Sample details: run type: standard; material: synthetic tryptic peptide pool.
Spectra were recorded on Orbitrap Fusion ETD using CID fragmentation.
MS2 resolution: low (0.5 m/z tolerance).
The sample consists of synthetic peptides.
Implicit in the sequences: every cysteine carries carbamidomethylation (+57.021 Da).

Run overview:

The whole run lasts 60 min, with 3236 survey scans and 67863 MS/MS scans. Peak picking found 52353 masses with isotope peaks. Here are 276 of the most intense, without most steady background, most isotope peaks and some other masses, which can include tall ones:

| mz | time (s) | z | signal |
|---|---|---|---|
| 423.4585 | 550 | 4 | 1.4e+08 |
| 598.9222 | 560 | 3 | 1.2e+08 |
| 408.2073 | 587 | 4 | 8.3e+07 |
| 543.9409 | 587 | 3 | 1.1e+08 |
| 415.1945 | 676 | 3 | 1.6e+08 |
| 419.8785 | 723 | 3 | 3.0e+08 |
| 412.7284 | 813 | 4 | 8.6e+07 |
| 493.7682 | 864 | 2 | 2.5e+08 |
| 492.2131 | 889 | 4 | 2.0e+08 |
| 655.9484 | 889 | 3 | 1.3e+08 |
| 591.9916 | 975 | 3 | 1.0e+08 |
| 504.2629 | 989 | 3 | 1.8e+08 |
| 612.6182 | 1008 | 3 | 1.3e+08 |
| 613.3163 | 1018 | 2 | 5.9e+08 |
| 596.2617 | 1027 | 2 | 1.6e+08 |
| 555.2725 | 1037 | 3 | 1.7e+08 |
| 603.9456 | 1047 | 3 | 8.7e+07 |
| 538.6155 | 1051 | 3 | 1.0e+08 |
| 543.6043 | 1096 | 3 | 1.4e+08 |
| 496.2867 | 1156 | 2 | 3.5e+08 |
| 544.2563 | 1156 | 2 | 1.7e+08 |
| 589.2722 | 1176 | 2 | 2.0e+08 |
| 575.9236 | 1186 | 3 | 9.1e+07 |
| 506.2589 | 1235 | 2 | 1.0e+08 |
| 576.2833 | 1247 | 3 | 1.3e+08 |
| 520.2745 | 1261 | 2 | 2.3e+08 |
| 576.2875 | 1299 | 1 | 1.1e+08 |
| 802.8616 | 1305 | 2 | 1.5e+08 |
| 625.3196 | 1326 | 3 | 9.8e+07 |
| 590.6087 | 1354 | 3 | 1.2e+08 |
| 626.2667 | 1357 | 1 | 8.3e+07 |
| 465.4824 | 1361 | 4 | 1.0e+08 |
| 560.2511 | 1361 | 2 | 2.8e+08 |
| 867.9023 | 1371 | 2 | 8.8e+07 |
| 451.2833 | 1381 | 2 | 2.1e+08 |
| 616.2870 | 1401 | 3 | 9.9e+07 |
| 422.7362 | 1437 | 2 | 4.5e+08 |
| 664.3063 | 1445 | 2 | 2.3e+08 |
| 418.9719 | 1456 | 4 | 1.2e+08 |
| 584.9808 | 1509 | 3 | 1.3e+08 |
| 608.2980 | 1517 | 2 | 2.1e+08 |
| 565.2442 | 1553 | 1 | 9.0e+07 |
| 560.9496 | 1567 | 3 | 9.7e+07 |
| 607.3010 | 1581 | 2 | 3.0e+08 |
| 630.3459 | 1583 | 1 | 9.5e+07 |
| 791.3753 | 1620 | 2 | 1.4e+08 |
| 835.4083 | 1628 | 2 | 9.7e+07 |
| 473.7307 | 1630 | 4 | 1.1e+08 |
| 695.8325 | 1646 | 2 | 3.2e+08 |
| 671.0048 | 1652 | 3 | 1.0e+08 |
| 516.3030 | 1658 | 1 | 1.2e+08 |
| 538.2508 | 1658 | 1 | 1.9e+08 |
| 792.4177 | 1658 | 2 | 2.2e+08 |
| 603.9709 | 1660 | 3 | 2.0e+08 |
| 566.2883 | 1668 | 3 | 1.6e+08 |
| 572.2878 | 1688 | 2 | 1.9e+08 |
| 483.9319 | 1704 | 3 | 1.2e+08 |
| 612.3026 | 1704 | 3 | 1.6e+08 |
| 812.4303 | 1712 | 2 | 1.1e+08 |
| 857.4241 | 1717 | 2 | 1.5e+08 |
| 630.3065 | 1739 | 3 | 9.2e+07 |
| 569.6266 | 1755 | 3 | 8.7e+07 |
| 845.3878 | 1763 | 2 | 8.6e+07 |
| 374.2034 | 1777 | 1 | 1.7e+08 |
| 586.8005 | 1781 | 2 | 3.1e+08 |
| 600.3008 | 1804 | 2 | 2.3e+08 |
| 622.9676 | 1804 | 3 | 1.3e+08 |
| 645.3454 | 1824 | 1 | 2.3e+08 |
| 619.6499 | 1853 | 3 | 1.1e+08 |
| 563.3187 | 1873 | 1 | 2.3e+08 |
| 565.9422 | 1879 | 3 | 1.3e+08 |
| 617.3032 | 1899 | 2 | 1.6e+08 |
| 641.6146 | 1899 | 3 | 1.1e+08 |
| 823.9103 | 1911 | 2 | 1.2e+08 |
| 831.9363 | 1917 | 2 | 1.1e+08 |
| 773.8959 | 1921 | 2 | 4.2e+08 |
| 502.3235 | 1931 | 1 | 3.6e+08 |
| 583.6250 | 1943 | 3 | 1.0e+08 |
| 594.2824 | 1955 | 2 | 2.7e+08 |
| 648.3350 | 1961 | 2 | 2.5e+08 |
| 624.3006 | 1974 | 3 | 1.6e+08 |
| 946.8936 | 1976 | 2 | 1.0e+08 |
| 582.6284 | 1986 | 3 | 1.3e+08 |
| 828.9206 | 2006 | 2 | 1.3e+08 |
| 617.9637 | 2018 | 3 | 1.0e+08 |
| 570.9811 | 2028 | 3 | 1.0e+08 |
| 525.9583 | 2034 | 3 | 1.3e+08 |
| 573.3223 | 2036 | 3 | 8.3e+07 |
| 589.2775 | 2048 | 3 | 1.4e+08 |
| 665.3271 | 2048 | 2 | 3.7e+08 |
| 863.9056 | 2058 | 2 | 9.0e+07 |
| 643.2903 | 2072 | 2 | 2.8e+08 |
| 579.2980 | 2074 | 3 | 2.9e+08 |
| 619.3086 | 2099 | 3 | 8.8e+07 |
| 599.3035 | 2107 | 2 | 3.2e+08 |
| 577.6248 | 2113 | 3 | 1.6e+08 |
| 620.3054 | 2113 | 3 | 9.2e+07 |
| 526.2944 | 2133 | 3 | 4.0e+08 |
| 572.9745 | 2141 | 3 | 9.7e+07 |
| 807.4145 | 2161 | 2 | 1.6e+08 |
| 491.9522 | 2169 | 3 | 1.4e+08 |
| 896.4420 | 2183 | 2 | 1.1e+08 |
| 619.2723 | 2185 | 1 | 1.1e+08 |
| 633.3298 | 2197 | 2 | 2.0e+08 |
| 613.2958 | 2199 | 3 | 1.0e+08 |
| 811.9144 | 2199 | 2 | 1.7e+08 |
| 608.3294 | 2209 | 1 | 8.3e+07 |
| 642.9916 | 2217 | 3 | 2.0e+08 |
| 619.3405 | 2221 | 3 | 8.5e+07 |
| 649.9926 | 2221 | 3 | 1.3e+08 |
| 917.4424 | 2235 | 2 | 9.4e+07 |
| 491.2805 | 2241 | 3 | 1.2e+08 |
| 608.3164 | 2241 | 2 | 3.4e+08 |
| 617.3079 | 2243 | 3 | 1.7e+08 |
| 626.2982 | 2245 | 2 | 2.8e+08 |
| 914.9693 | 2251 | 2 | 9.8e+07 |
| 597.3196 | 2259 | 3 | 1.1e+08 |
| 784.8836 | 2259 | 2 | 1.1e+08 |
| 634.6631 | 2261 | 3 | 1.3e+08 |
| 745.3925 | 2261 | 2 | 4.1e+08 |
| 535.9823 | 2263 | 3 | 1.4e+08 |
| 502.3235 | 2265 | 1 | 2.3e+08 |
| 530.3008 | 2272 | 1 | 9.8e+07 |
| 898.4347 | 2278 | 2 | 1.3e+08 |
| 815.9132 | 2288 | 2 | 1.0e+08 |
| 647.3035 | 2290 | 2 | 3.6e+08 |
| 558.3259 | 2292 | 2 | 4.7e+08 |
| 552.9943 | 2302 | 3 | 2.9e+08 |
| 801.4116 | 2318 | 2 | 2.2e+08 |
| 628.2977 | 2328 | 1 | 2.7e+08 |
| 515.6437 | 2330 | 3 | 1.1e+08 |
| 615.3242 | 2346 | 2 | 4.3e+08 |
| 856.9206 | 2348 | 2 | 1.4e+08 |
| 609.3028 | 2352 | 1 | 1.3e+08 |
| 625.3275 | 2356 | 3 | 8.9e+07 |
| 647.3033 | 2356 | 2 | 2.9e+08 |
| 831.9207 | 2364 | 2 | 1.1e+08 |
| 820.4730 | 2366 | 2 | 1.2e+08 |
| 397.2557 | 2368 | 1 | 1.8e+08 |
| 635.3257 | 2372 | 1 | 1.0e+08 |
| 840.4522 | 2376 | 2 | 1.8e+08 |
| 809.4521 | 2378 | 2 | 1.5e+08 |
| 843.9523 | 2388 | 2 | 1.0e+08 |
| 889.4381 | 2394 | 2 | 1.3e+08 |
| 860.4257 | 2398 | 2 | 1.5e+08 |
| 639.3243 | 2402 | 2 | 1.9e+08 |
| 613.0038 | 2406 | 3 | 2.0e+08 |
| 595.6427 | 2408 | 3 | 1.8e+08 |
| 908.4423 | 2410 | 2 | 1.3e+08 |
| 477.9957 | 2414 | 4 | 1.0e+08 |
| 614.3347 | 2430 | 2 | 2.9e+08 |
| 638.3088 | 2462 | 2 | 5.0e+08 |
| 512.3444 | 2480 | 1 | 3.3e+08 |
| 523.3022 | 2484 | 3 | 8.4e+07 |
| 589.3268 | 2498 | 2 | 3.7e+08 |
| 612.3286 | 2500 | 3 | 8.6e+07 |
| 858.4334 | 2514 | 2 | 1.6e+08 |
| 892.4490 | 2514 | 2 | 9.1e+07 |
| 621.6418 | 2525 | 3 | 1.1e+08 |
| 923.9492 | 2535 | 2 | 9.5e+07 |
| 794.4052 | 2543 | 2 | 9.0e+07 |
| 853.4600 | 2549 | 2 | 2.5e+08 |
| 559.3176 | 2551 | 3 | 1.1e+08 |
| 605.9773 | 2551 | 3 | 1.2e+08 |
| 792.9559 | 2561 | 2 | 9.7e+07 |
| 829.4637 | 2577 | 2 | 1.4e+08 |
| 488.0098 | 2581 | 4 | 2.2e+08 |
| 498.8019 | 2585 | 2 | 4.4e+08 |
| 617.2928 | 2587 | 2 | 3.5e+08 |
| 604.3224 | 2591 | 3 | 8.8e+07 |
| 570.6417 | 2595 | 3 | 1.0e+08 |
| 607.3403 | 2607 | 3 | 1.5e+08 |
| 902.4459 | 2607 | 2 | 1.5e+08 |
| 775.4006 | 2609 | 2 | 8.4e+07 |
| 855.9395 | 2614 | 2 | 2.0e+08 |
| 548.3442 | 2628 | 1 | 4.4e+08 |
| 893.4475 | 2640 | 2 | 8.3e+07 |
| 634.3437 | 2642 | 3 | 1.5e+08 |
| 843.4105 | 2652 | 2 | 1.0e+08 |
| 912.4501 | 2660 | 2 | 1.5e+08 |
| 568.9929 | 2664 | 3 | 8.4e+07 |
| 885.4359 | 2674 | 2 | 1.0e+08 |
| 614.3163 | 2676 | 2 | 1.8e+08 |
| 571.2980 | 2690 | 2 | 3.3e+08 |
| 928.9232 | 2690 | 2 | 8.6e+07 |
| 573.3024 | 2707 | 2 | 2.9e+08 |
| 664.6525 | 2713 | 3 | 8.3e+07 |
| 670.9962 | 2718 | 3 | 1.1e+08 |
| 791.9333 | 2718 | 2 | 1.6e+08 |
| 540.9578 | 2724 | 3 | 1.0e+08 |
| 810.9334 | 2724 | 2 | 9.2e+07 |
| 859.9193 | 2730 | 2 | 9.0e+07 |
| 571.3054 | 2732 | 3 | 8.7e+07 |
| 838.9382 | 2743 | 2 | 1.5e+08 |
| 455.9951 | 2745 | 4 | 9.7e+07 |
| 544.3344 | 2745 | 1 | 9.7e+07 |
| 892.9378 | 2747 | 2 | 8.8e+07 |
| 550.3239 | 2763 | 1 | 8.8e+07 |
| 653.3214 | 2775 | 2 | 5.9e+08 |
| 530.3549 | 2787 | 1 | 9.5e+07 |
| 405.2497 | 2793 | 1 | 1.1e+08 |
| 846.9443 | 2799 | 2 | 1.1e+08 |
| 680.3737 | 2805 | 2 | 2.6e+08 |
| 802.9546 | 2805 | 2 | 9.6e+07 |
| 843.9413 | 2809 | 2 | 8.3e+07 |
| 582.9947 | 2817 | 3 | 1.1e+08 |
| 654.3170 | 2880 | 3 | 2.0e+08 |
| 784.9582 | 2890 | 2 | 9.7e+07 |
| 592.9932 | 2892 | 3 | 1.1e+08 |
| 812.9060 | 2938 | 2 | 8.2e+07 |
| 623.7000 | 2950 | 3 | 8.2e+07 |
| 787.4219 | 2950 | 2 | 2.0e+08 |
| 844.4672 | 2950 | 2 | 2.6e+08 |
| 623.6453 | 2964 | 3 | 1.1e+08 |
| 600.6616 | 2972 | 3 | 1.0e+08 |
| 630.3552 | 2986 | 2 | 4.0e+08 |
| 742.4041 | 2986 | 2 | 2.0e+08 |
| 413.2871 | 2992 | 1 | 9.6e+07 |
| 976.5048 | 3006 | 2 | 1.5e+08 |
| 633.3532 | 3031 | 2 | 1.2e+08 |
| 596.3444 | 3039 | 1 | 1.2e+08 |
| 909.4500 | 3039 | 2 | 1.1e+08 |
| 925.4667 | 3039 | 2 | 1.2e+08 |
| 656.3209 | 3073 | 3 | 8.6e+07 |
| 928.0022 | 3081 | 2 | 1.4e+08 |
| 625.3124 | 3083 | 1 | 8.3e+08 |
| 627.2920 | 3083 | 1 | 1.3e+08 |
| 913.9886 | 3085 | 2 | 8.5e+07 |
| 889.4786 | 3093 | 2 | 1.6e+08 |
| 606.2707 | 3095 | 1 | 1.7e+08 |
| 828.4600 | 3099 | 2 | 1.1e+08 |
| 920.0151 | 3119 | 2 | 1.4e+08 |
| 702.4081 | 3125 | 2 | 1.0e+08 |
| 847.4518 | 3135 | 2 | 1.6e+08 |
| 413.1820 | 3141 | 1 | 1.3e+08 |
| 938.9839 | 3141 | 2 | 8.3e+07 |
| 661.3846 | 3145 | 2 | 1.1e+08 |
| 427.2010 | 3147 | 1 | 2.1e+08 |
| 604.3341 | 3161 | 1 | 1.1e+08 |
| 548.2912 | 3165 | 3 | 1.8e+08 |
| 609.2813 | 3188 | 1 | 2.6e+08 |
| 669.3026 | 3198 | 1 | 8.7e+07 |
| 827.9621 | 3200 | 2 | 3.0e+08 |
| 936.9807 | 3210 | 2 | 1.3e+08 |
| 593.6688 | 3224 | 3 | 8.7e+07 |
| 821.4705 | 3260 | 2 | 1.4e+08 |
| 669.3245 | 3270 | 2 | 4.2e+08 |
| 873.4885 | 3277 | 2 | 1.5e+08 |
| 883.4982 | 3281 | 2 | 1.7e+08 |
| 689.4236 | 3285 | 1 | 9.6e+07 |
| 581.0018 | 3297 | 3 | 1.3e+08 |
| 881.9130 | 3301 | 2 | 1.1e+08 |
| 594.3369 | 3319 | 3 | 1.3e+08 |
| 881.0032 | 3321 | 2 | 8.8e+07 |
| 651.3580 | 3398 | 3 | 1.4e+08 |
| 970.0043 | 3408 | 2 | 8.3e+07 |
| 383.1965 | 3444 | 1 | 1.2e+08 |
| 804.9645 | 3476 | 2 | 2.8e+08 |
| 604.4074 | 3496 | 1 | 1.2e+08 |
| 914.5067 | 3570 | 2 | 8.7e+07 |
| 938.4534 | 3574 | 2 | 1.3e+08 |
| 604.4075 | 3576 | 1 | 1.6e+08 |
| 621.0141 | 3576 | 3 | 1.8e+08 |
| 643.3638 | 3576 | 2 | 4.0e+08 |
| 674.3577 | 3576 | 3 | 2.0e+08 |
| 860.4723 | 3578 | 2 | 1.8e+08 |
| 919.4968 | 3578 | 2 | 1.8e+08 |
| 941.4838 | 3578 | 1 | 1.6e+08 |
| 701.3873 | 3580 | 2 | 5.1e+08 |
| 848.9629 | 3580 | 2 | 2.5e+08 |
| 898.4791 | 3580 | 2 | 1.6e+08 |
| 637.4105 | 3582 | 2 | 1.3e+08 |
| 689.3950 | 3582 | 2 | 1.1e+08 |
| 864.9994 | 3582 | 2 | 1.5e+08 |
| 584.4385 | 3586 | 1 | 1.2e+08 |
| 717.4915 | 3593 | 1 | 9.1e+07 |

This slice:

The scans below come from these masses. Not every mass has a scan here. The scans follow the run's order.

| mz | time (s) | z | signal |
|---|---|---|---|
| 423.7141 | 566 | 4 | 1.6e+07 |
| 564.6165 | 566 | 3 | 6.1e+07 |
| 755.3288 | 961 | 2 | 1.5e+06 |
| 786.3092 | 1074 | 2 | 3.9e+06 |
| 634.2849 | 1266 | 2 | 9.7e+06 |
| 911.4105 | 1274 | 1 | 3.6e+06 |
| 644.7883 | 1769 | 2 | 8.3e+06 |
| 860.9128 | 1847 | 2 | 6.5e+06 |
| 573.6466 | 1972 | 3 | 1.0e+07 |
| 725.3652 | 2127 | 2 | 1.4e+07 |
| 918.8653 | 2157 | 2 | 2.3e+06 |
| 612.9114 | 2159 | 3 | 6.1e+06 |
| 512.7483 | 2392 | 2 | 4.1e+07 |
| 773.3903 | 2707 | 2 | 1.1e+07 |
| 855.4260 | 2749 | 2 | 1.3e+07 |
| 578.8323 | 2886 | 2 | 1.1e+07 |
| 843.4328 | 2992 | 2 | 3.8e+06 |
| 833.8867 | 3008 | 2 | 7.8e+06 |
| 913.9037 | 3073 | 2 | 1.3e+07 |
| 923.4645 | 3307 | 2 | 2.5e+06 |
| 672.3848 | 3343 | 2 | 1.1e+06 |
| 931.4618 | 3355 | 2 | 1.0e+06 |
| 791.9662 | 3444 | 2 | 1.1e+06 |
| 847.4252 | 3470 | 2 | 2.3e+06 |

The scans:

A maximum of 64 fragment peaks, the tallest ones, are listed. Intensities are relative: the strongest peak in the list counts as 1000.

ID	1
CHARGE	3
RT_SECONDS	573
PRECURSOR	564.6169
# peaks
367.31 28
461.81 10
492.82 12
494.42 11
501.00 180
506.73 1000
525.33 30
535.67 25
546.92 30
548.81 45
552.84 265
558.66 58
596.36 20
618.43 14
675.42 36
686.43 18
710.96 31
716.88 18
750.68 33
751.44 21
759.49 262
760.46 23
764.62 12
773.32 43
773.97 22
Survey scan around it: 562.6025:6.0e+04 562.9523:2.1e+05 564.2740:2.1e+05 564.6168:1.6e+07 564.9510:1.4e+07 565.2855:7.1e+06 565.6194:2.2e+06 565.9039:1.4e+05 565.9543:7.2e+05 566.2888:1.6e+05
Assigned peaks: 525.33 -> y5 | 596.36 -> y6 | 367.31 -> y7^2+ | 675.42 -> y12^2+ | 710.96 -> y13^2+ | 759.49 -> y14^2+ | 506.73 -> y14^3+ | 548.81 -> b10^2+ | 773.32 -> b15^2+
Putative peptide: SSPANNHNHHAPPAIK
Confidence in the match: 99%

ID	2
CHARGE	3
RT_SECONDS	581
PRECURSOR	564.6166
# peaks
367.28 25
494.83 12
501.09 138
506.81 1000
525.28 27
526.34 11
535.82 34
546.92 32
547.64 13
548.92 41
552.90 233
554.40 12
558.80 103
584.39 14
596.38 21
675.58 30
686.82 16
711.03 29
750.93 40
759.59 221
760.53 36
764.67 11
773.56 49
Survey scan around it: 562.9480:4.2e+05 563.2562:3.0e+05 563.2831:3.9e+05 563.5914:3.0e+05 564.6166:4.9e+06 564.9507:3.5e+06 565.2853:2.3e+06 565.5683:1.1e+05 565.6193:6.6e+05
Same precursor as scan 1 and at about the same time. Shared peaks include scan 1's b15^2+, y5, y6, y7^2+, y12^2+, y13^2+, y14^2+ and y14^3+.
Assigned peaks: 525.28 -> y5 | 596.38 -> y6 | 367.28 -> y7^2+ | 675.58 -> y12^2+ | 711.03 -> y13^2+ | 759.59 -> y14^2+ | 506.81 -> y14^3+ | 535.82 -> y15^3+ | 548.92 -> b10^2+ | 773.56 -> b15^2+ | 558.80 -> parent-H2O^3+ | 526.34 -> y5 isotope
Putative peptide: SSPANNHNHHAPPAIK
Confidence in the match: 90%

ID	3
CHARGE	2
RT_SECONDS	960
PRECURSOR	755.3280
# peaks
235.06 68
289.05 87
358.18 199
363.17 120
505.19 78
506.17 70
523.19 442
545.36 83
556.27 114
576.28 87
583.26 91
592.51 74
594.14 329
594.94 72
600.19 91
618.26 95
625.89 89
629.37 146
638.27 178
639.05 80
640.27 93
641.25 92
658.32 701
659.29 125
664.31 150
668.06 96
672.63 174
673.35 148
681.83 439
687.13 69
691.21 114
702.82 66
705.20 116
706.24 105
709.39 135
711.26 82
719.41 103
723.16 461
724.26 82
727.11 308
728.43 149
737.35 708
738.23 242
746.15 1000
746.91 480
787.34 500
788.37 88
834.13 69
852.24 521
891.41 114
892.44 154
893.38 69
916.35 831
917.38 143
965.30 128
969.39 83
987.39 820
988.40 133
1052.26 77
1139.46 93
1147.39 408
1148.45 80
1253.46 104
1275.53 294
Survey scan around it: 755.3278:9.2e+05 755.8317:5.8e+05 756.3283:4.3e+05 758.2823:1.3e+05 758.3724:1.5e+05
Assigned peaks: 235.06 -> y2 | 363.17 -> y3 | 523.19 -> y4 | 594.14 -> y5 | 723.16 -> y6 | 852.24 -> y7 | 965.30 -> y8 | 1052.26 -> y9 | 1139.46 -> y10 | 1253.46 -> y11 | 658.32 -> b6 | 787.34 -> b7 | 916.35 -> b8 | 987.39 -> b9 | 1147.39 -> b10 | 1275.53 -> b11 | 638.27 -> b11^2+ | 681.83 -> b12^2+ | 505.19 -> y4-H2O | 705.20 -> y6-H2O | 834.13 -> y7-H2O | 640.27 -> b6-H2O | 969.39 -> b9-H2O | 746.15 -> parent-H2O^2+ | 594.94 -> y5 isotope | 659.29 -> b6 isotope | 724.26 -> y6 isotope | 788.37 -> b7 isotope | 917.38 -> b8 isotope | 988.40 -> b9 isotope | 1148.45 -> b10 isotope
Putative peptide: KQNSSIEEACQSE
Confidence in the match: 99%

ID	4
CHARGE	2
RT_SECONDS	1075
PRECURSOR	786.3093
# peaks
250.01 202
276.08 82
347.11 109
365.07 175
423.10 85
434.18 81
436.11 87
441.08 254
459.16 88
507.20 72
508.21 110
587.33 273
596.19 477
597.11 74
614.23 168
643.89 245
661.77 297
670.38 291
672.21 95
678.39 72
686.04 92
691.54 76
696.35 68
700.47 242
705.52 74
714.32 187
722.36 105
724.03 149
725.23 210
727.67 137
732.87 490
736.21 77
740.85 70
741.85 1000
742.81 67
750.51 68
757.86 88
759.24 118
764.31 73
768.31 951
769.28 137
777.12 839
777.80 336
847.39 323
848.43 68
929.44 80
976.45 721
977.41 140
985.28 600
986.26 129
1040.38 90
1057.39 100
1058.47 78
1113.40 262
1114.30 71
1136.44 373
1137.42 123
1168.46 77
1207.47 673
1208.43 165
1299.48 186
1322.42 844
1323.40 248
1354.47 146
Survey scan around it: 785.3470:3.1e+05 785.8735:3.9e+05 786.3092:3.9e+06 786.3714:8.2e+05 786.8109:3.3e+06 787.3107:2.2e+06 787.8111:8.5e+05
Assigned peaks: 250.01 -> y2 | 365.07 -> y3 | 436.11 -> y4 | 596.19 -> y5 | 725.23 -> y6 | 985.28 -> y8 | 1113.40 -> y9 | 1299.48 -> y11 | 686.04 -> y12^2+ | 714.32 -> y13^2+ | 757.86 -> y14^2+ | 459.16 -> b6 | 587.33 -> b7 | 847.39 -> b9 | 976.45 -> b10 | 1136.44 -> b11 | 1207.47 -> b12 | 1322.42 -> b13 | 661.77 -> b13^2+ | 741.85 -> b14^2+ | 347.11 -> y3-H2O | 441.08 -> b6-H2O | 777.12 -> parent-H2O^2+ | 597.11 -> y5 isotope | 848.43 -> b9 isotope | 977.41 -> b10 isotope | 986.26 -> y8 isotope | 1114.30 -> y9 isotope | 1137.42 -> b11 isotope | 1208.43 -> b12 isotope | 1323.40 -> b13 isotope
Putative peptide: GSGAGEKPYECADCA
Confidence in the match: 99%

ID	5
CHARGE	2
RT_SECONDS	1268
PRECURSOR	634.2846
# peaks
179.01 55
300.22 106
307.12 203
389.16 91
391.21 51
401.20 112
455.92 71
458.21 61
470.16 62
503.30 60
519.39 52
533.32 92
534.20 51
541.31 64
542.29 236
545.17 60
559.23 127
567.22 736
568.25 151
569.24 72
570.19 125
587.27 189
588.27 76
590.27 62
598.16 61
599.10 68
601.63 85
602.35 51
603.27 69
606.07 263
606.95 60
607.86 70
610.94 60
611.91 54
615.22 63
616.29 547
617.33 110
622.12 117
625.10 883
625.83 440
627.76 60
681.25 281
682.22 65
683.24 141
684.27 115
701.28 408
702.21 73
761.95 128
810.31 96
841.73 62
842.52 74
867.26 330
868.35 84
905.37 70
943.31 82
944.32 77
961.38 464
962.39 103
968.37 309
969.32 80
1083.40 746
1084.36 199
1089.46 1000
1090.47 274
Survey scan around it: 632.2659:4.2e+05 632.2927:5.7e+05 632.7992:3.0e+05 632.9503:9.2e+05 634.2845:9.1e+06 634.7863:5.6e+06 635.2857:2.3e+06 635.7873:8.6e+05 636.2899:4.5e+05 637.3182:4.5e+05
Assigned peaks: 179.01 -> y1 | 307.12 -> y2 | 470.16 -> y3 | 567.22 -> y4 | 681.25 -> y5 | 810.31 -> y6 | 867.26 -> y7 | 968.37 -> y8 | 1083.40 -> y9 | 542.29 -> y9^2+ | 300.22 -> b3 | 401.20 -> b4 | 458.21 -> b5 | 587.27 -> b6 | 701.28 -> b7 | 961.38 -> b9 | 1089.46 -> b10 | 533.32 -> y9-H2O^2+ | 683.24 -> b7-H2O | 943.31 -> b9-H2O | 559.23 -> a6 | 625.10 -> parent-H2O^2+ | 568.25 -> y4 isotope | 588.27 -> b6 isotope | 682.22 -> y5 isotope | 702.21 -> b7 isotope | 868.35 -> y7 isotope | 962.39 -> b9 isotope | 969.32 -> y8 isotope | 1084.36 -> y9 isotope | 1090.47 -> b10 isotope
Putative peptide: AIDTGENPYKC
Confidence in the match: 99%

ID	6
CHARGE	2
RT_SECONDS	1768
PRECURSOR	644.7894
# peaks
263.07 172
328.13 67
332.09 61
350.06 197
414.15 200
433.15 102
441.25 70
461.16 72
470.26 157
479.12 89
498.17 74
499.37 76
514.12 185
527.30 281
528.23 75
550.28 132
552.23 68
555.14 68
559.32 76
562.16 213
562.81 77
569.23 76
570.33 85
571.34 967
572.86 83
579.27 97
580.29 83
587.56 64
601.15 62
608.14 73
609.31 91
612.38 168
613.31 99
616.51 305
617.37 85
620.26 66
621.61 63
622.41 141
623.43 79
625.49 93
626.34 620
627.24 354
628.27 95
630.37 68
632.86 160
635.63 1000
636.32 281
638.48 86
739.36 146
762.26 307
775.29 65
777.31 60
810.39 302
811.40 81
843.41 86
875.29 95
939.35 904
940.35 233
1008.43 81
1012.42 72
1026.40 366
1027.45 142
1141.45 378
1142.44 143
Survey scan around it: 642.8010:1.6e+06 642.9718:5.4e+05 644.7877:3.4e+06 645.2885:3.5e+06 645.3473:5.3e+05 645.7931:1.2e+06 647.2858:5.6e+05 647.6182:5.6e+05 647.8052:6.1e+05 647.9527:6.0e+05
Assigned peaks: 263.07 -> y2 | 350.06 -> y3 | 479.12 -> y4 | 550.28 -> y5 | 762.26 -> y7 | 875.29 -> y8 | 1012.42 -> y9 | 414.15 -> b3 | 527.30 -> b4 | 739.36 -> b6 | 810.39 -> b7 | 939.35 -> b8 | 470.26 -> b8^2+ | 1026.40 -> b9 | 1141.45 -> b10 | 571.34 -> b10^2+ | 332.09 -> y3-H2O | 461.16 -> y4-H2O | 1008.43 -> b9-H2O | 499.37 -> a4 | 635.63 -> parent-H2O^2+ | 528.23 -> b4 isotope | 811.40 -> b7 isotope | 940.35 -> b8 isotope | 1027.45 -> b9 isotope | 1142.44 -> b10 isotope
Putative peptide: IYHLPDAESDE
Confidence in the match: 99%

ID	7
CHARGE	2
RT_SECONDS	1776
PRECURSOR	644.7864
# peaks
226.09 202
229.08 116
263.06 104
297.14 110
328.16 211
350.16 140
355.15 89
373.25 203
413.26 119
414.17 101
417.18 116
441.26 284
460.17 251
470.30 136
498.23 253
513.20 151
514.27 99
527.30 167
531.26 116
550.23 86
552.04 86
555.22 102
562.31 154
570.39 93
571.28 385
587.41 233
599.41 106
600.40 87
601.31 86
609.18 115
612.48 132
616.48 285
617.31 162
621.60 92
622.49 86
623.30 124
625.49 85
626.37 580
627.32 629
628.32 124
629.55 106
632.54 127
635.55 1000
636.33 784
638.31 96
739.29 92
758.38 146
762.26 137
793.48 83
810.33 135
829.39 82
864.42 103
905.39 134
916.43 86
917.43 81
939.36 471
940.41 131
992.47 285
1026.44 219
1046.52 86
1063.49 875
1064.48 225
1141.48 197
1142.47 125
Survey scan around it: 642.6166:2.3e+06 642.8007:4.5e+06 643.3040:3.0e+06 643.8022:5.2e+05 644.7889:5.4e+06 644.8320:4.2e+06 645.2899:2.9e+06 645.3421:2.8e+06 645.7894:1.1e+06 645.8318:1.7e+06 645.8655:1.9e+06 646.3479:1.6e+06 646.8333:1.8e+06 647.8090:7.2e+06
The same precursor as scan 6 and at about the same time. Recurring here: scan 6's b8, b9, b10, b10^2+, y2, y3, y5 and y7.
Assigned peaks: 263.06 -> y2 | 350.16 -> y3 | 550.23 -> y5 | 762.26 -> y7 | 414.17 -> b3 | 527.30 -> b4 | 739.29 -> b6 | 810.33 -> b7 | 939.36 -> b8 | 1026.44 -> b9 | 1141.48 -> b10 | 571.28 -> b10^2+ | 635.55 -> parent-H2O^2+ | 940.41 -> b8 isotope | 1142.47 -> b10 isotope
Putative peptide: IYHLPDAESDE
Confidence in the match: 99%

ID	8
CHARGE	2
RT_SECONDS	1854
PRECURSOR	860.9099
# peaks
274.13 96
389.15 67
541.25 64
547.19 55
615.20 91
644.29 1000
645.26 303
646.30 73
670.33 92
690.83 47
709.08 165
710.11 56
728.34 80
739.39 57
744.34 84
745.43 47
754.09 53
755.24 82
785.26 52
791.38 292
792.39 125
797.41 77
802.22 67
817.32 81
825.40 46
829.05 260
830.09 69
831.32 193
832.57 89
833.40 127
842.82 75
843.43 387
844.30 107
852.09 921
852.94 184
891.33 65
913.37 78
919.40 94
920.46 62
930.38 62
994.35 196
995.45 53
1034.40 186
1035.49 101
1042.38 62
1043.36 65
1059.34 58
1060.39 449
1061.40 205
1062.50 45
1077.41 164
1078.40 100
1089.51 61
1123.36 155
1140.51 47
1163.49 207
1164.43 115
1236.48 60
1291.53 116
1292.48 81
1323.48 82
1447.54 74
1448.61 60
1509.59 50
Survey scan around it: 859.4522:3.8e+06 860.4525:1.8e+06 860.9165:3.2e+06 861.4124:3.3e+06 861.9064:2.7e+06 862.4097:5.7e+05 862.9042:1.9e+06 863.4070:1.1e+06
Assigned peaks: 274.13 -> y2 | 389.15 -> y3 | 547.19 -> y5 | 644.29 -> y6 | 791.38 -> y7 | 919.40 -> y8 | 1034.40 -> y9 | 1163.49 -> y10 | 1291.53 -> y11 | 802.22 -> b7 | 930.38 -> b8 | 1077.41 -> b9 | 1447.54 -> b13 | 744.34 -> y13-H2O^2+ | 541.25 -> b5-NH3 | 670.33 -> b6-NH3 | 785.26 -> b7-NH3 | 913.37 -> b8-NH3 | 1059.34 -> b9-H2O | 1060.39 -> b9-NH3 | 852.09 -> parent-H2O^2+ | 645.26 -> y6 isotope | 792.39 -> y7 isotope | 920.46 -> y8 isotope | 1035.49 -> y9 isotope | 1061.40 -> b9-NH3 isotope | 1078.40 -> b9 isotope | 1164.43 -> y10 isotope | 1292.48 -> y11 isotope | 1448.61 -> b13 isotope
Putative peptide: QSTLQEDQFPSADVR
Confidence in the match: 99%

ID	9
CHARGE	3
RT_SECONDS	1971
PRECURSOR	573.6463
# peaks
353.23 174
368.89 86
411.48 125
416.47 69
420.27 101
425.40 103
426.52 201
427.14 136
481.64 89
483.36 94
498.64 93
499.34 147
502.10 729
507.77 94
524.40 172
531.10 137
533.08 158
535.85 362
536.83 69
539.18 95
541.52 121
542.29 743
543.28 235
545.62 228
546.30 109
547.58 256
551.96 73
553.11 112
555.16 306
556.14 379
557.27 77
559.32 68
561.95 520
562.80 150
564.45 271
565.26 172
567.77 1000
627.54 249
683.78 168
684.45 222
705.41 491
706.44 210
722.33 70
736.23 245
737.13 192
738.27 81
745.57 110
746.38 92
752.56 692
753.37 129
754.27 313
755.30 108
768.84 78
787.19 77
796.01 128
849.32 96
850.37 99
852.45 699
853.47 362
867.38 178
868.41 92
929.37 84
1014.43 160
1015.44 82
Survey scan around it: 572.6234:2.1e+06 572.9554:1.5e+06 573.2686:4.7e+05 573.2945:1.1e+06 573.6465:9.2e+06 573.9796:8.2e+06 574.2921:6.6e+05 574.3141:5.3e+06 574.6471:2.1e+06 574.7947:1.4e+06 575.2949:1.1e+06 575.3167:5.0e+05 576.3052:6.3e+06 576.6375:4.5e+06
Assigned peaks: 542.29 -> y5 | 705.41 -> y6 | 852.45 -> y7 | 483.36 -> y8^2+ | 627.54 -> y11^2+ | 683.78 -> y12^2+ | 752.56 -> y13^2+ | 502.10 -> y13^3+ | 535.85 -> y14^3+ | 754.27 -> b7 | 867.38 -> b8 | 1014.43 -> b9 | 507.77 -> b9^2+ | 787.19 -> b14^2+ | 353.23 -> y6^2+ or b3 | 567.77 -> parent-H2O^3+ | 543.28 -> y5 isotope | 706.44 -> y6 isotope | 755.30 -> b7 isotope | 853.47 -> y7 isotope | 868.41 -> b8 isotope | 1015.44 -> b9 isotope
Putative peptide: NTHISNSLFYPLGKK
Confidence in the match: 99%

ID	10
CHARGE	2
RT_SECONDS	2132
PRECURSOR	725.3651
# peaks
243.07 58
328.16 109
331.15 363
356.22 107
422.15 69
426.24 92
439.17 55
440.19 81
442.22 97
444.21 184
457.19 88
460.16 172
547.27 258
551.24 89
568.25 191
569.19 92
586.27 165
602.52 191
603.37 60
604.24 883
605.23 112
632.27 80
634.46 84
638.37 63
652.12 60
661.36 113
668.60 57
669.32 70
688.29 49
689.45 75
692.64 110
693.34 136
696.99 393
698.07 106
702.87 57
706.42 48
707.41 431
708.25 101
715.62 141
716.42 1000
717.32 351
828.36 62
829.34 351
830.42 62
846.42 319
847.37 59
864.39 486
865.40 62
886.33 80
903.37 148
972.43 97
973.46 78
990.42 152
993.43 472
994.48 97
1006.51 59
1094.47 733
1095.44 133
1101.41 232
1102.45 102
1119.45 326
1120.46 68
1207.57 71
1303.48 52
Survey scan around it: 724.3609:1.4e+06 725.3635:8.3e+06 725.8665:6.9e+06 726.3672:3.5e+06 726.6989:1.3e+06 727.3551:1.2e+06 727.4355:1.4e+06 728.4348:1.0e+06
Assigned peaks: 331.15 -> y3 | 460.16 -> y4 | 547.27 -> y5 | 604.24 -> y6 | 717.32 -> y7 | 864.39 -> y8 | 993.43 -> y9 | 1094.47 -> y10 | 1207.57 -> y11 | 661.36 -> y12^2+ | 243.07 -> b2 | 356.22 -> b3 | 457.19 -> b4 | 586.27 -> b5 | 846.42 -> b7 | 903.37 -> b8 | 990.42 -> b9 | 1119.45 -> b10 | 1303.48 -> b12 | 442.22 -> y4-H2O | 439.17 -> b4-H2O | 440.19 -> b4-NH3 | 568.25 -> b5-H2O | 828.36 -> b7-H2O | 829.34 -> b7-NH3 | 886.33 -> b8-NH3 | 972.43 -> b9-H2O | 1101.41 -> b10-H2O | 328.16 -> a3 | 716.42 -> parent-H2O^2+ | 605.23 -> y6 isotope | 830.42 -> b7-NH3 isotope | 865.40 -> y8 isotope | 994.48 -> y9 isotope | 1095.44 -> y10 isotope | 1120.46 -> b10 isotope
Putative peptide: QNLTEFIGSEPSK
Confidence in the match: 99%

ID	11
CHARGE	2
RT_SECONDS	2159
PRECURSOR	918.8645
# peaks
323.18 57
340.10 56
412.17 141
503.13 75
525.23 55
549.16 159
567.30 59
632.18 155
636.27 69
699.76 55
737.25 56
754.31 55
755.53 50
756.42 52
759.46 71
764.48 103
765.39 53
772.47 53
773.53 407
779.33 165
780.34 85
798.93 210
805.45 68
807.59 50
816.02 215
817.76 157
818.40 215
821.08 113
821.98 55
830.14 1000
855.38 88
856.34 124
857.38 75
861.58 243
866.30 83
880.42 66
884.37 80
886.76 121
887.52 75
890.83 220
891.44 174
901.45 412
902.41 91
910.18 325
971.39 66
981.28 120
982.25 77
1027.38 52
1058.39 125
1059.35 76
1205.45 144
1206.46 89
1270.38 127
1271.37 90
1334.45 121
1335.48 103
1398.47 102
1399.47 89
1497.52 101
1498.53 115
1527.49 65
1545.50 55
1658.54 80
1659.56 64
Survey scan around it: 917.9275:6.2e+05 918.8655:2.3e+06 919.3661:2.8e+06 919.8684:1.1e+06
Assigned peaks: 567.30 -> y4 | 856.34 -> y6 | 971.39 -> y7 | 1058.39 -> y8 | 1205.45 -> y9 | 1334.45 -> y10 | 1497.52 -> y11 | 817.76 -> y12^2+ | 861.58 -> y13^2+ | 340.10 -> b3 | 503.13 -> b4 | 632.18 -> b5 | 779.33 -> b6 | 866.30 -> b7 | 981.28 -> b8 | 1270.38 -> b10 | 1398.47 -> b11 | 699.76 -> b11^2+ | 1545.50 -> b12 | 773.53 -> b12^2+ | 1658.54 -> b13 | 830.14 -> b13^2+ | 549.16 -> y4-H2O | 1527.49 -> b12-H2O | 910.18 -> parent-H2O^2+ | 780.34 -> b6 isotope | 857.38 -> y6 isotope | 982.25 -> b8 isotope | 1059.35 -> y8 isotope | 1206.46 -> y9 isotope | 1271.37 -> b10 isotope | 1335.48 -> y10 isotope | 1399.47 -> b11 isotope | 1498.53 -> y11 isotope | 1659.56 -> b13 isotope
Putative peptide: DSHYEFSDCEKFLC
Confidence in the match: 99%

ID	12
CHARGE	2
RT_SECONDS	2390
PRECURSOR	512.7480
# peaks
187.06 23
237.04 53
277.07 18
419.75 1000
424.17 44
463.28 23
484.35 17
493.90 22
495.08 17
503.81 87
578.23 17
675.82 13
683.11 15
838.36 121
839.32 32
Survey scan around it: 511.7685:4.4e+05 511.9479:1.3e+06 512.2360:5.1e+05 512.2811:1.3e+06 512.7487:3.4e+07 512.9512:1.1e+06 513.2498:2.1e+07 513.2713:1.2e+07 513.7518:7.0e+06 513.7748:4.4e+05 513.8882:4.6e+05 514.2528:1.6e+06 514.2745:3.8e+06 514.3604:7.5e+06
Assigned peaks: 838.36 -> y7 | 419.75 -> y7^2+ | 463.28 -> y8^2+ | 187.06 -> b2 | 503.81 -> parent-H2O^2+ | 839.32 -> y7 isotope
Putative peptide: VSPYGFFAH
Confidence in the match: 99%

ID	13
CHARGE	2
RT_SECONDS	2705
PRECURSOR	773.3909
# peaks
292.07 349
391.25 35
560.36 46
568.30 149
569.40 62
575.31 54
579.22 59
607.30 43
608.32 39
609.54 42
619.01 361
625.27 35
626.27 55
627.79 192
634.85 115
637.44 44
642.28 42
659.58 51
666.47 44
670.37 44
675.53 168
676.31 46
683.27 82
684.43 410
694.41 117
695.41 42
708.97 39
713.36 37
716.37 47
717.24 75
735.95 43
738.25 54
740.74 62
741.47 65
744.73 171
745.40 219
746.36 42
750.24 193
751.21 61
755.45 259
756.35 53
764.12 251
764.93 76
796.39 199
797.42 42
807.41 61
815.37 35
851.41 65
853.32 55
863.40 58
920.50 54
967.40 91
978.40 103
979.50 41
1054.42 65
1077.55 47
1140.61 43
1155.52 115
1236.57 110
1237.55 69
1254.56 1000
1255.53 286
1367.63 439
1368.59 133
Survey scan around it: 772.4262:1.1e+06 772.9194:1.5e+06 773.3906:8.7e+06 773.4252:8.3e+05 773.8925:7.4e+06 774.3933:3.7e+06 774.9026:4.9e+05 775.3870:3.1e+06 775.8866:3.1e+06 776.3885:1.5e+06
Assigned peaks: 292.07 -> y2 | 391.25 -> y3 | 579.22 -> y5 | 750.24 -> y7 | 863.40 -> y8 | 978.40 -> y9 | 1077.55 -> y10 | 568.30 -> b5 | 683.27 -> b6 | 796.39 -> b7 | 853.32 -> b8 | 967.40 -> b9 | 1054.42 -> b10 | 1155.52 -> b11 | 1254.56 -> b12 | 627.79 -> b12^2+ | 1367.63 -> b13 | 684.43 -> b13^2+ | 1236.57 -> b12-H2O | 764.12 -> parent-H2O^2+ | 569.40 -> b5 isotope | 751.21 -> y7 isotope | 797.42 -> b7 isotope | 979.50 -> y9 isotope | 1255.53 -> b12 isotope | 1368.59 -> b13 isotope
Putative peptide: HLAFVDLGNSTVIC
Confidence in the match: 99%

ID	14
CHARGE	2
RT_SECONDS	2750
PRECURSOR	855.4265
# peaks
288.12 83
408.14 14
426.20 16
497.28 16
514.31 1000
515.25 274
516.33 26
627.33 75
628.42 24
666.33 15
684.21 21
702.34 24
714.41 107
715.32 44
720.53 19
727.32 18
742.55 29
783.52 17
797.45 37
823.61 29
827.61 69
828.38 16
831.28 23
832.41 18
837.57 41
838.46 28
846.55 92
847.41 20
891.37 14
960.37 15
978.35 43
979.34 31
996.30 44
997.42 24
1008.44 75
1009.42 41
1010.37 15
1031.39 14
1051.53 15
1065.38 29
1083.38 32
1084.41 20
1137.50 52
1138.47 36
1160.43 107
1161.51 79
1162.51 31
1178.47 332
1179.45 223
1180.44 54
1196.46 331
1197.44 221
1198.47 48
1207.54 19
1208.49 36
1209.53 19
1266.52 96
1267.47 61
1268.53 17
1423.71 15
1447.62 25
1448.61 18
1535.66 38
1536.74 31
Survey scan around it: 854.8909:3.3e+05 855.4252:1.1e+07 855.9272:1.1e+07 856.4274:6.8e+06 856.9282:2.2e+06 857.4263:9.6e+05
Assigned peaks: 288.12 -> y2 | 514.31 -> y4 | 627.33 -> y5 | 714.41 -> y6 | 1008.44 -> y8 | 1137.50 -> y9 | 1266.52 -> y10 | 702.34 -> b7 | 996.30 -> b9 | 1083.38 -> b10 | 1196.46 -> b11 | 1535.66 -> b14 | 426.20 -> b5-H2O | 684.21 -> b7-H2O | 831.28 -> b8-H2O | 978.35 -> b9-H2O | 1065.38 -> b10-H2O | 1178.47 -> b11-H2O | 846.55 -> parent-H2O^2+ | 515.25 -> y4 isotope | 628.42 -> y5 isotope | 715.32 -> y6 isotope | 979.34 -> b9-H2O isotope | 997.42 -> b9 isotope | 1009.42 -> y8 isotope | 1084.41 -> b10 isotope | 1138.47 -> y9 isotope | 1179.45 -> b11-H2O isotope | 1197.44 -> b11 isotope | 1267.47 -> y10 isotope | 1536.74 -> b14 isotope
Putative peptide: GSLSVEEFM(+15.99)SLPELR
Confidence in the match: 99%

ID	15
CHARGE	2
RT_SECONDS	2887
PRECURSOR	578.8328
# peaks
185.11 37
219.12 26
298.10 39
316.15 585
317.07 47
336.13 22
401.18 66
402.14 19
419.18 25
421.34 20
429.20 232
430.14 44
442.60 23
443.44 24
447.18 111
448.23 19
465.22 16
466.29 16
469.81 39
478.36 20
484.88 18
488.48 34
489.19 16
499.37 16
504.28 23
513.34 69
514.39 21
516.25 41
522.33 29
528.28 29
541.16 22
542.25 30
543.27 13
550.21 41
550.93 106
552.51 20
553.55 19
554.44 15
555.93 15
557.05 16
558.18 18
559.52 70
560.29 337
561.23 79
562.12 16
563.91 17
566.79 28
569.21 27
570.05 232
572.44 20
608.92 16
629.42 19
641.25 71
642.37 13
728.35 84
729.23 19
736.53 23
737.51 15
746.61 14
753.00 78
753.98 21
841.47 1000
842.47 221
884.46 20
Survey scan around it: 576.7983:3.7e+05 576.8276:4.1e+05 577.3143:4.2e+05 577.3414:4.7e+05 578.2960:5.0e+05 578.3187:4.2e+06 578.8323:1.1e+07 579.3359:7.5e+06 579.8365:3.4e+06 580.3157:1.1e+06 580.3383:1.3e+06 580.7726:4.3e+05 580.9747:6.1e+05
Assigned peaks: 219.12 -> y2 | 316.15 -> y3 | 429.20 -> y4 | 516.25 -> y5 | 528.28 -> b4 | 641.25 -> b5 | 728.35 -> b6 | 841.47 -> b7 | 298.10 -> y3-H2O | 570.05 -> parent-H2O^2+ | 430.14 -> y4 isotope | 642.37 -> b5 isotope | 729.23 -> b6 isotope | 842.47 -> b7 isotope
Putative peptide: RELELSLPSL
Confidence in the match: 98%

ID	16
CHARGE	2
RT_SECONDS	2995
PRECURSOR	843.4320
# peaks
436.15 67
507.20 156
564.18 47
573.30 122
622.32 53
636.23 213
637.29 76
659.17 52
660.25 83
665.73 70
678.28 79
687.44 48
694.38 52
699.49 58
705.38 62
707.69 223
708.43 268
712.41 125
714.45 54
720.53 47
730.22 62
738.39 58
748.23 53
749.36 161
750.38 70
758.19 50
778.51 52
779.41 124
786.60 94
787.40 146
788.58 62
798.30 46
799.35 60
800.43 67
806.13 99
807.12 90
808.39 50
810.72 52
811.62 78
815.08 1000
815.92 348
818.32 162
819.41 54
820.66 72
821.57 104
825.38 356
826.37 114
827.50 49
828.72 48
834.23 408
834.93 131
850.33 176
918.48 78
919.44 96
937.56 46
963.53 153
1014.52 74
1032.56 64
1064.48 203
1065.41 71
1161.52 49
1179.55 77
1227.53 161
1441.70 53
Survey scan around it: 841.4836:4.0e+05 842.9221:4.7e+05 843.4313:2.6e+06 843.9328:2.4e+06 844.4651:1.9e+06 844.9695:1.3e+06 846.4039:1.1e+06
Assigned peaks: 436.15 -> y3 | 507.20 -> y4 | 636.23 -> y5 | 749.36 -> y6 | 850.33 -> y7 | 963.53 -> y8 | 1064.48 -> y9 | 1227.53 -> y10 | 1441.70 -> y12 | 622.32 -> b5 | 937.56 -> b8 | 1179.55 -> b10 | 712.41 -> y12-H2O^2+ | 705.38 -> b6-H2O | 818.32 -> b7-H2O | 919.44 -> b8-H2O | 1032.56 -> b9-H2O | 1161.52 -> b10-H2O | 808.39 -> a7 | 834.23 -> parent-H2O^2+ | 637.29 -> y5 isotope | 750.38 -> y6 isotope | 819.41 -> b7-H2O isotope | 1065.41 -> y9 isotope
Putative peptide: PFTLYTLTLEACTR
Confidence in the match: 99%

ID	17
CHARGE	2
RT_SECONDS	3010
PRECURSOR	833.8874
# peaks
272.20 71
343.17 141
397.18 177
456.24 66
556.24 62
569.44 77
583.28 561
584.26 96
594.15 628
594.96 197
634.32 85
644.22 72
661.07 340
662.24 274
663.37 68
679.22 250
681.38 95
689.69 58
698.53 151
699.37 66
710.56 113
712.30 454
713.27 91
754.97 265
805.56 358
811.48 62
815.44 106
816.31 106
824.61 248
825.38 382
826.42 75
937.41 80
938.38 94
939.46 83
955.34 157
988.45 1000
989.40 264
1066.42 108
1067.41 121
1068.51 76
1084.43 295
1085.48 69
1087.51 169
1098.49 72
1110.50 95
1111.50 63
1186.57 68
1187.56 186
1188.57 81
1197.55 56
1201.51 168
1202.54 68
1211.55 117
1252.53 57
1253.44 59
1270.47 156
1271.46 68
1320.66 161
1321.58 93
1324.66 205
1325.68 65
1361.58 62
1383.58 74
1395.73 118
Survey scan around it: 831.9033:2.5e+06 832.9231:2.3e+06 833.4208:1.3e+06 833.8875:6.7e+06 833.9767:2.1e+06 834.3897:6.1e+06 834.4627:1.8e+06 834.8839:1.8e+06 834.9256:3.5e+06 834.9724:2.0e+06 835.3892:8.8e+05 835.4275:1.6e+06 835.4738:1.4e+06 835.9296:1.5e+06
Assigned peaks: 397.18 -> y3 | 583.28 -> y4 | 712.30 -> y5 | 825.38 -> y6 | 988.45 -> y7 | 1087.51 -> y8 | 1201.51 -> y9 | 1361.58 -> y10 | 681.38 -> y10^2+ | 754.97 -> y11^2+ | 679.22 -> b6 | 955.34 -> b8 | 1084.43 -> b9 | 1270.47 -> b10 | 1383.58 -> b11 | 937.41 -> b8-H2O | 938.38 -> b8-NH3 | 1066.42 -> b9-H2O | 1067.41 -> b9-NH3 | 1252.53 -> b10-H2O | 1253.44 -> b10-NH3 | 584.26 -> y4 isotope | 713.27 -> y5 isotope | 826.42 -> y6 isotope | 989.40 -> y7 isotope | 1068.51 -> b9-NH3 isotope | 1085.48 -> b9 isotope | 1202.54 -> y9 isotope | 1271.46 -> b10 isotope
Putative peptide: ASFCNVYLEWIQH
Confidence in the match: 99%

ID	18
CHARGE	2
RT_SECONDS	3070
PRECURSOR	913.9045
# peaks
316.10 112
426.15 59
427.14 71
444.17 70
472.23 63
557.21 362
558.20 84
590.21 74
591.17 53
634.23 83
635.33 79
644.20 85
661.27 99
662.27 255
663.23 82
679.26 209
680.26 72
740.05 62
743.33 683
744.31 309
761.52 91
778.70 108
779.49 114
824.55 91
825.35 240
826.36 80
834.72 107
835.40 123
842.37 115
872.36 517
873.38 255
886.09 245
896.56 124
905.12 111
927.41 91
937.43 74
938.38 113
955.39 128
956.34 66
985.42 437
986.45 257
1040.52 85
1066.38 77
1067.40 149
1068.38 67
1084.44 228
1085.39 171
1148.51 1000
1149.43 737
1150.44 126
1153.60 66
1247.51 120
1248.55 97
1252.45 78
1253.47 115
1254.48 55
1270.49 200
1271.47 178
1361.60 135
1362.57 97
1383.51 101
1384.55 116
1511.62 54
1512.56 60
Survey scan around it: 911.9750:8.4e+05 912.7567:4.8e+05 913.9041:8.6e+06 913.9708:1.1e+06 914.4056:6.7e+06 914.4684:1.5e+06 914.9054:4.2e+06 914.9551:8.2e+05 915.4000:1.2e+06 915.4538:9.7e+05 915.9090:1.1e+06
Compared with scan 17, the neutral mass is about 160.03 Da heavier. The peaks in common include scan 17's b6, b8, b9, b10 and b11. Shifted by that mass: that scan's y3 to 557.21 (y4 here), y4 to 743.33 (y5 here), y5 to 872.36 (y6 here), y6 to 985.42 (y7 here), y7 to 1148.51 (y8 here).
Assigned peaks: 316.10 -> y2 | 444.17 -> y3 | 557.21 -> y4 | 743.33 -> y5 | 872.36 -> y6 | 985.42 -> y7 | 1148.51 -> y8 | 1247.51 -> y9 | 1361.60 -> y10 | 761.52 -> y11^2+ | 679.26 -> b6 | 842.37 -> b7 | 955.39 -> b8 | 1084.44 -> b9 | 1270.49 -> b10 | 1383.51 -> b11 | 1511.62 -> b12 | 426.15 -> y3-H2O | 427.14 -> y3-NH3 | 661.27 -> b6-H2O | 662.27 -> b6-NH3 | 937.43 -> b8-H2O | 938.38 -> b8-NH3 | 1066.38 -> b9-H2O | 1067.40 -> b9-NH3 | 1252.45 -> b10-H2O | 1253.47 -> b10-NH3 | 927.41 -> a8 | 825.35 -> b7-NH3 or b13^2+ | 905.12 -> parent-H2O^2+ | 558.20 -> y4 isotope | 663.23 -> b6-NH3 isotope | 680.26 -> b6 isotope | 744.31 -> y5 isotope | 873.38 -> y6 isotope | 956.34 -> b8 isotope | 986.45 -> y7 isotope | 1068.38 -> b9-NH3 isotope | 1085.39 -> b9 isotope | 1149.43 -> y8 isotope | 1248.55 -> y9 isotope | 1254.48 -> b10-NH3 isotope | 1271.47 -> b10 isotope | 1362.57 -> y10 isotope | 1512.56 -> b12 isotope
Putative peptide: ASFCNVYLEWIQHC
Confidence in the match: 99%

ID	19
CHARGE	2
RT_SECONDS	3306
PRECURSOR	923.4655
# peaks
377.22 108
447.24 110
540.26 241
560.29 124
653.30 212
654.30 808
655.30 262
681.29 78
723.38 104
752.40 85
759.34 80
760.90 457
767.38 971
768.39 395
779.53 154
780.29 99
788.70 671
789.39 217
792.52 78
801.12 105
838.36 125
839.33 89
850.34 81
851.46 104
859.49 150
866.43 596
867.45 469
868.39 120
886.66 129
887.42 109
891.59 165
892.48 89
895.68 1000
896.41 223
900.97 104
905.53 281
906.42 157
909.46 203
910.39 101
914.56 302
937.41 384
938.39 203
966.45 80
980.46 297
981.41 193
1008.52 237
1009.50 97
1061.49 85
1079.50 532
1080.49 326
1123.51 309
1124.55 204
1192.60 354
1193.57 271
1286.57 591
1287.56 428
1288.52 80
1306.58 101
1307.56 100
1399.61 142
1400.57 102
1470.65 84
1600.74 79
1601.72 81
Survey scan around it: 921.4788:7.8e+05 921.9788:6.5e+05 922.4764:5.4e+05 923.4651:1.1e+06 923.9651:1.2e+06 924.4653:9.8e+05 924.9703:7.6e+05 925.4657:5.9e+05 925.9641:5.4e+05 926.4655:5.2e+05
Assigned peaks: 377.22 -> y3 | 540.26 -> y4 | 654.30 -> y5 | 767.38 -> y6 | 866.43 -> y7 | 937.41 -> y8 | 1008.52 -> y9 | 1123.51 -> y10 | 1286.57 -> y11 | 1399.61 -> y12 | 447.24 -> b4 | 560.29 -> b5 | 723.38 -> b6 | 838.36 -> b7 | 909.46 -> b8 | 980.46 -> b9 | 1079.50 -> b10 | 1192.60 -> b11 | 1306.58 -> b12 | 1061.49 -> b10-H2O | 914.56 -> parent-H2O^2+ | 655.30 -> y5 isotope | 768.39 -> y6 isotope | 910.39 -> b8 isotope | 938.39 -> y8 isotope | 981.41 -> b9 isotope | 1009.50 -> y9 isotope | 1080.49 -> b10 isotope | 1124.55 -> y10 isotope | 1193.57 -> b11 isotope | 1287.56 -> y11 isotope | 1307.56 -> b12 isotope | 1400.57 -> y12 isotope
Putative peptide: LDAFIYDAAVLNYMAR
Confidence in the match: 99%

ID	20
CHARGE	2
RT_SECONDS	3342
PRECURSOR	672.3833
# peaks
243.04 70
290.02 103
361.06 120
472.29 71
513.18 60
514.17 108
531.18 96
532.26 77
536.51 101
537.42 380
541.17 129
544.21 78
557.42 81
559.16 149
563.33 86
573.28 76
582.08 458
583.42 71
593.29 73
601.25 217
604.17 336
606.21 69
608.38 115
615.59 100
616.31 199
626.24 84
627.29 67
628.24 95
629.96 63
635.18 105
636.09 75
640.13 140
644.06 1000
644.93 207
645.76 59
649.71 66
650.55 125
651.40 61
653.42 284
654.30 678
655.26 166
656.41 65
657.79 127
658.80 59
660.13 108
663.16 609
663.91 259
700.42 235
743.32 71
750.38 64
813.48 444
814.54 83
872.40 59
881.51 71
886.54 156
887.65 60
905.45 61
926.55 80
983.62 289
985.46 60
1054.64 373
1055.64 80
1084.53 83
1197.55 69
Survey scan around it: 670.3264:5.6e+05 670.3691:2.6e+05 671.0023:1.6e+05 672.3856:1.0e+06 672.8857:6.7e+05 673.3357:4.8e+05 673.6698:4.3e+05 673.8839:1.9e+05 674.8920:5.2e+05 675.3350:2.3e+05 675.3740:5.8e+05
Assigned peaks: 472.29 -> y4 | 601.25 -> y5 | 700.42 -> y6 | 813.48 -> y7 | 926.55 -> y8 | 983.62 -> y9 | 1054.64 -> y10 | 290.02 -> b2 | 361.06 -> b3 | 531.18 -> b5 | 644.06 -> b6 | 743.32 -> b7 | 872.40 -> b8 | 985.46 -> b9 | 1084.53 -> b10 | 1197.55 -> b11 | 243.04 -> y2-NH3 | 513.18 -> b5-H2O | 514.17 -> b5-NH3 | 626.24 -> b6-H2O | 616.31 -> a6 | 663.16 -> parent-H2O^2+ | 644.93 -> b6 isotope | 814.54 -> y7 isotope | 1055.64 -> y10 isotope
Putative peptide: CEAGLLVELVLK
Confidence in the match: 99%

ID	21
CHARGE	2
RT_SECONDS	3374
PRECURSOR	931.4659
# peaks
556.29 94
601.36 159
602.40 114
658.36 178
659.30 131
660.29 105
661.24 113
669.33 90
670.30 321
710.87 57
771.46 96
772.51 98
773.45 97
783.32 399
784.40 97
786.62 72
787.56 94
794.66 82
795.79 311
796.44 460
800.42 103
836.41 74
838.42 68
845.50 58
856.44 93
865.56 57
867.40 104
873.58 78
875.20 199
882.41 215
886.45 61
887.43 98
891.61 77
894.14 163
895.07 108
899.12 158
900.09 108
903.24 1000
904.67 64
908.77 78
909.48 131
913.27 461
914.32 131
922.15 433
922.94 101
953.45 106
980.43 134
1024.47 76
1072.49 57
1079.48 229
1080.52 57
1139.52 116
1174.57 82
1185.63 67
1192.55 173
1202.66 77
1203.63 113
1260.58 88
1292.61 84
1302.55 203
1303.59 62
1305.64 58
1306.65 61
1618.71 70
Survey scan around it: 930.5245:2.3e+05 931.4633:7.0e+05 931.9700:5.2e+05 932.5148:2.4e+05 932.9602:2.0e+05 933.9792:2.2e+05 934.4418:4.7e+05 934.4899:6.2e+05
Against scan 19, the neutral mass is about 16.00 Da heavier. Recurring here: scan 19's b7, b8, b9, b10, b11 and b12. Moved by the same mass: scan 19's y4 to 556.29, y5 to 670.30, y6 to 783.32, y7 to 882.41, y8 to 953.45.
Assigned peaks: 556.29 -> y4 | 670.30 -> y5 | 783.32 -> y6 | 882.41 -> y7 | 953.45 -> y8 | 1024.47 -> y9 | 1139.52 -> y10 | 1302.55 -> y11 | 838.42 -> b7 | 909.48 -> b8 | 980.43 -> b9 | 1079.48 -> b10 | 1192.55 -> b11 | 1306.65 -> b12 | 1174.57 -> b11-H2O | 922.15 -> parent-H2O^2+ | 784.40 -> y6 isotope | 1080.52 -> b10 isotope | 1303.59 -> y11 isotope
Putative peptide: LDAFIYDAAVLNYM(+15.99)AR
Confidence in the match: 99%

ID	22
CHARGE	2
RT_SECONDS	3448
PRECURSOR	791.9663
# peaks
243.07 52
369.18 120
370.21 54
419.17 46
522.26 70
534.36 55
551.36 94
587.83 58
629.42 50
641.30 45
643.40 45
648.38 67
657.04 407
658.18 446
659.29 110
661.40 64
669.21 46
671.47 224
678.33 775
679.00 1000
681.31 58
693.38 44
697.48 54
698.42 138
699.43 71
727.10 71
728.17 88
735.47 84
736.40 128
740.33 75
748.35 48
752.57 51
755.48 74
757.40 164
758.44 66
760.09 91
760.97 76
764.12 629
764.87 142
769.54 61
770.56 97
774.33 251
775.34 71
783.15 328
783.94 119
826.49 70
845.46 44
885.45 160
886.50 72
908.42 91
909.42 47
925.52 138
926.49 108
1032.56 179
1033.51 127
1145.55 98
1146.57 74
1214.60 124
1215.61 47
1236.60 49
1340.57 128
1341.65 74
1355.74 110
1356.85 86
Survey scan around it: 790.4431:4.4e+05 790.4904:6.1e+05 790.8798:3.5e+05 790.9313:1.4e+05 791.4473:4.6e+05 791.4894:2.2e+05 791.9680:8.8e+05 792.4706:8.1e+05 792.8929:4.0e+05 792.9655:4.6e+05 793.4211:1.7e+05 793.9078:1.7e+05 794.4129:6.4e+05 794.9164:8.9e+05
Assigned peaks: 658.18 -> y6 | 757.40 -> y7 | 885.45 -> y8 | 1032.56 -> y9 | 1145.55 -> y10 | 1355.74 -> y12 | 678.33 -> y12^2+ | 551.36 -> b5 | 698.42 -> b6 | 826.49 -> b7 | 925.52 -> b8 | 1236.60 -> b11 | 641.30 -> y6-NH3 | 740.33 -> y7-NH3 | 534.36 -> b5-NH3 | 681.31 -> b6-NH3 | 908.42 -> b8-NH3 | 783.15 -> parent-H2O^2+ | 659.29 -> y6 isotope | 699.43 -> b6 isotope | 758.44 -> y7 isotope | 886.50 -> y8 isotope | 909.42 -> b8-NH3 isotope | 1033.51 -> y9 isotope | 1146.57 -> y10 isotope | 1356.85 -> y12 isotope
Putative peptide: NLPILFQVPDVLSK
Confidence in the match: 99%

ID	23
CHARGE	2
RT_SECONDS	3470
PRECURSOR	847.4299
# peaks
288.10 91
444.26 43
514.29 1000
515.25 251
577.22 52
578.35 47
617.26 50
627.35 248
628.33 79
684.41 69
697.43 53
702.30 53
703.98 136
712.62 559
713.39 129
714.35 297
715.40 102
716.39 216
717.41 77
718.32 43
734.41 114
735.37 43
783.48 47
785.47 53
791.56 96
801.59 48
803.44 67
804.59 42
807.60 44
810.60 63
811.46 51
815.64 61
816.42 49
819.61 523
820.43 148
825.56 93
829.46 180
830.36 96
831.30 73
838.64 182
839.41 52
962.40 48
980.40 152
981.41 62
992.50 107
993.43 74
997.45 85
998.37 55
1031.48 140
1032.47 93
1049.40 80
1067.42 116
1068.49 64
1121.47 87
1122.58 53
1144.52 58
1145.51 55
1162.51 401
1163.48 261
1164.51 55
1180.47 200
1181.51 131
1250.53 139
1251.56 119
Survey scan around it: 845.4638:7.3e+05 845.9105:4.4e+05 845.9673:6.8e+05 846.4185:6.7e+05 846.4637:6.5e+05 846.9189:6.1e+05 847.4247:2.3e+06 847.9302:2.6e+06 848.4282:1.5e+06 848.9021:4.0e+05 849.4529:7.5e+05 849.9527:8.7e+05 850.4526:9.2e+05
Compared with scan 14, this peptide measures about 15.99 Da lighter. The peaks in common include that scan's b7, y2, y4, y5 and y6. Shifted by that mass: that scan's b9 to 980.40, b10 to 1067.42, b11 to 1180.47, y8 to 992.50, y9 to 1121.47.
Assigned peaks: 288.10 -> y2 | 514.29 -> y4 | 627.35 -> y5 | 714.35 -> y6 | 992.50 -> y8 | 1121.47 -> y9 | 1250.53 -> y10 | 444.26 -> b5 | 702.30 -> b7 | 980.40 -> b9 | 1067.42 -> b10 | 1180.47 -> b11 | 697.43 -> y6-NH3 | 684.41 -> b7-H2O | 962.40 -> b9-H2O | 1049.40 -> b10-H2O | 1162.51 -> b11-H2O | 838.64 -> parent-H2O^2+ | 515.25 -> y4 isotope | 628.33 -> y5 isotope | 715.40 -> y6 isotope | 981.41 -> b9 isotope | 993.43 -> y8 isotope | 1068.49 -> b10 isotope | 1122.58 -> y9 isotope | 1163.48 -> b11-H2O isotope | 1181.51 -> b11 isotope | 1251.56 -> y10 isotope
Putative peptide: GSLSVEEFMSLPELR
Confidence in the match: 99%

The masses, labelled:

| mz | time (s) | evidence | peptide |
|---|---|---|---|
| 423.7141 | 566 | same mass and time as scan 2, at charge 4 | SSPANNHNHHAPPAIK |
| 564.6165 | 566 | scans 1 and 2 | SSPANNHNHHAPPAIK |
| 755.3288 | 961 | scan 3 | KQNSSIEEACQSE |
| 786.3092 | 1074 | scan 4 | GSGAGEKPYECADCA |
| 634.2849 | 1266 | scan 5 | AIDTGENPYKC |
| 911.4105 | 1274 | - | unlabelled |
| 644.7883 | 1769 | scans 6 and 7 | IYHLPDAESDE |
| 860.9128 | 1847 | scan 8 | QSTLQEDQFPSADVR |
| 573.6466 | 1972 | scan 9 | NTHISNSLFYPLGKK |
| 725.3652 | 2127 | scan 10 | QNLTEFIGSEPSK |
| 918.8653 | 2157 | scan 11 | DSHYEFSDCEKFLC |
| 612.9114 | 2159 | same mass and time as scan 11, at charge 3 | DSHYEFSDCEKFLC |
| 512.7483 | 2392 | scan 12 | VSPYGFFAH |
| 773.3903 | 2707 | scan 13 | HLAFVDLGNSTVIC |
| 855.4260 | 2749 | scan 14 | GSLSVEEFM(+15.99)SLPELR |
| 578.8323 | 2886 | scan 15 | RELELSLPSL |
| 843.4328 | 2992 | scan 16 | PFTLYTLTLEACTR |
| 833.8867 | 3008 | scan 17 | ASFCNVYLEWIQH |
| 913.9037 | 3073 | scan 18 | ASFCNVYLEWIQHC |
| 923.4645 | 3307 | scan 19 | LDAFIYDAAVLNYMAR |
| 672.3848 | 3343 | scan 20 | CEAGLLVELVLK |
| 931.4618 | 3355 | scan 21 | LDAFIYDAAVLNYM(+15.99)AR |
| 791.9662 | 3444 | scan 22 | NLPILFQVPDVLSK |
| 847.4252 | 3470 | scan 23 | GSLSVEEFMSLPELR |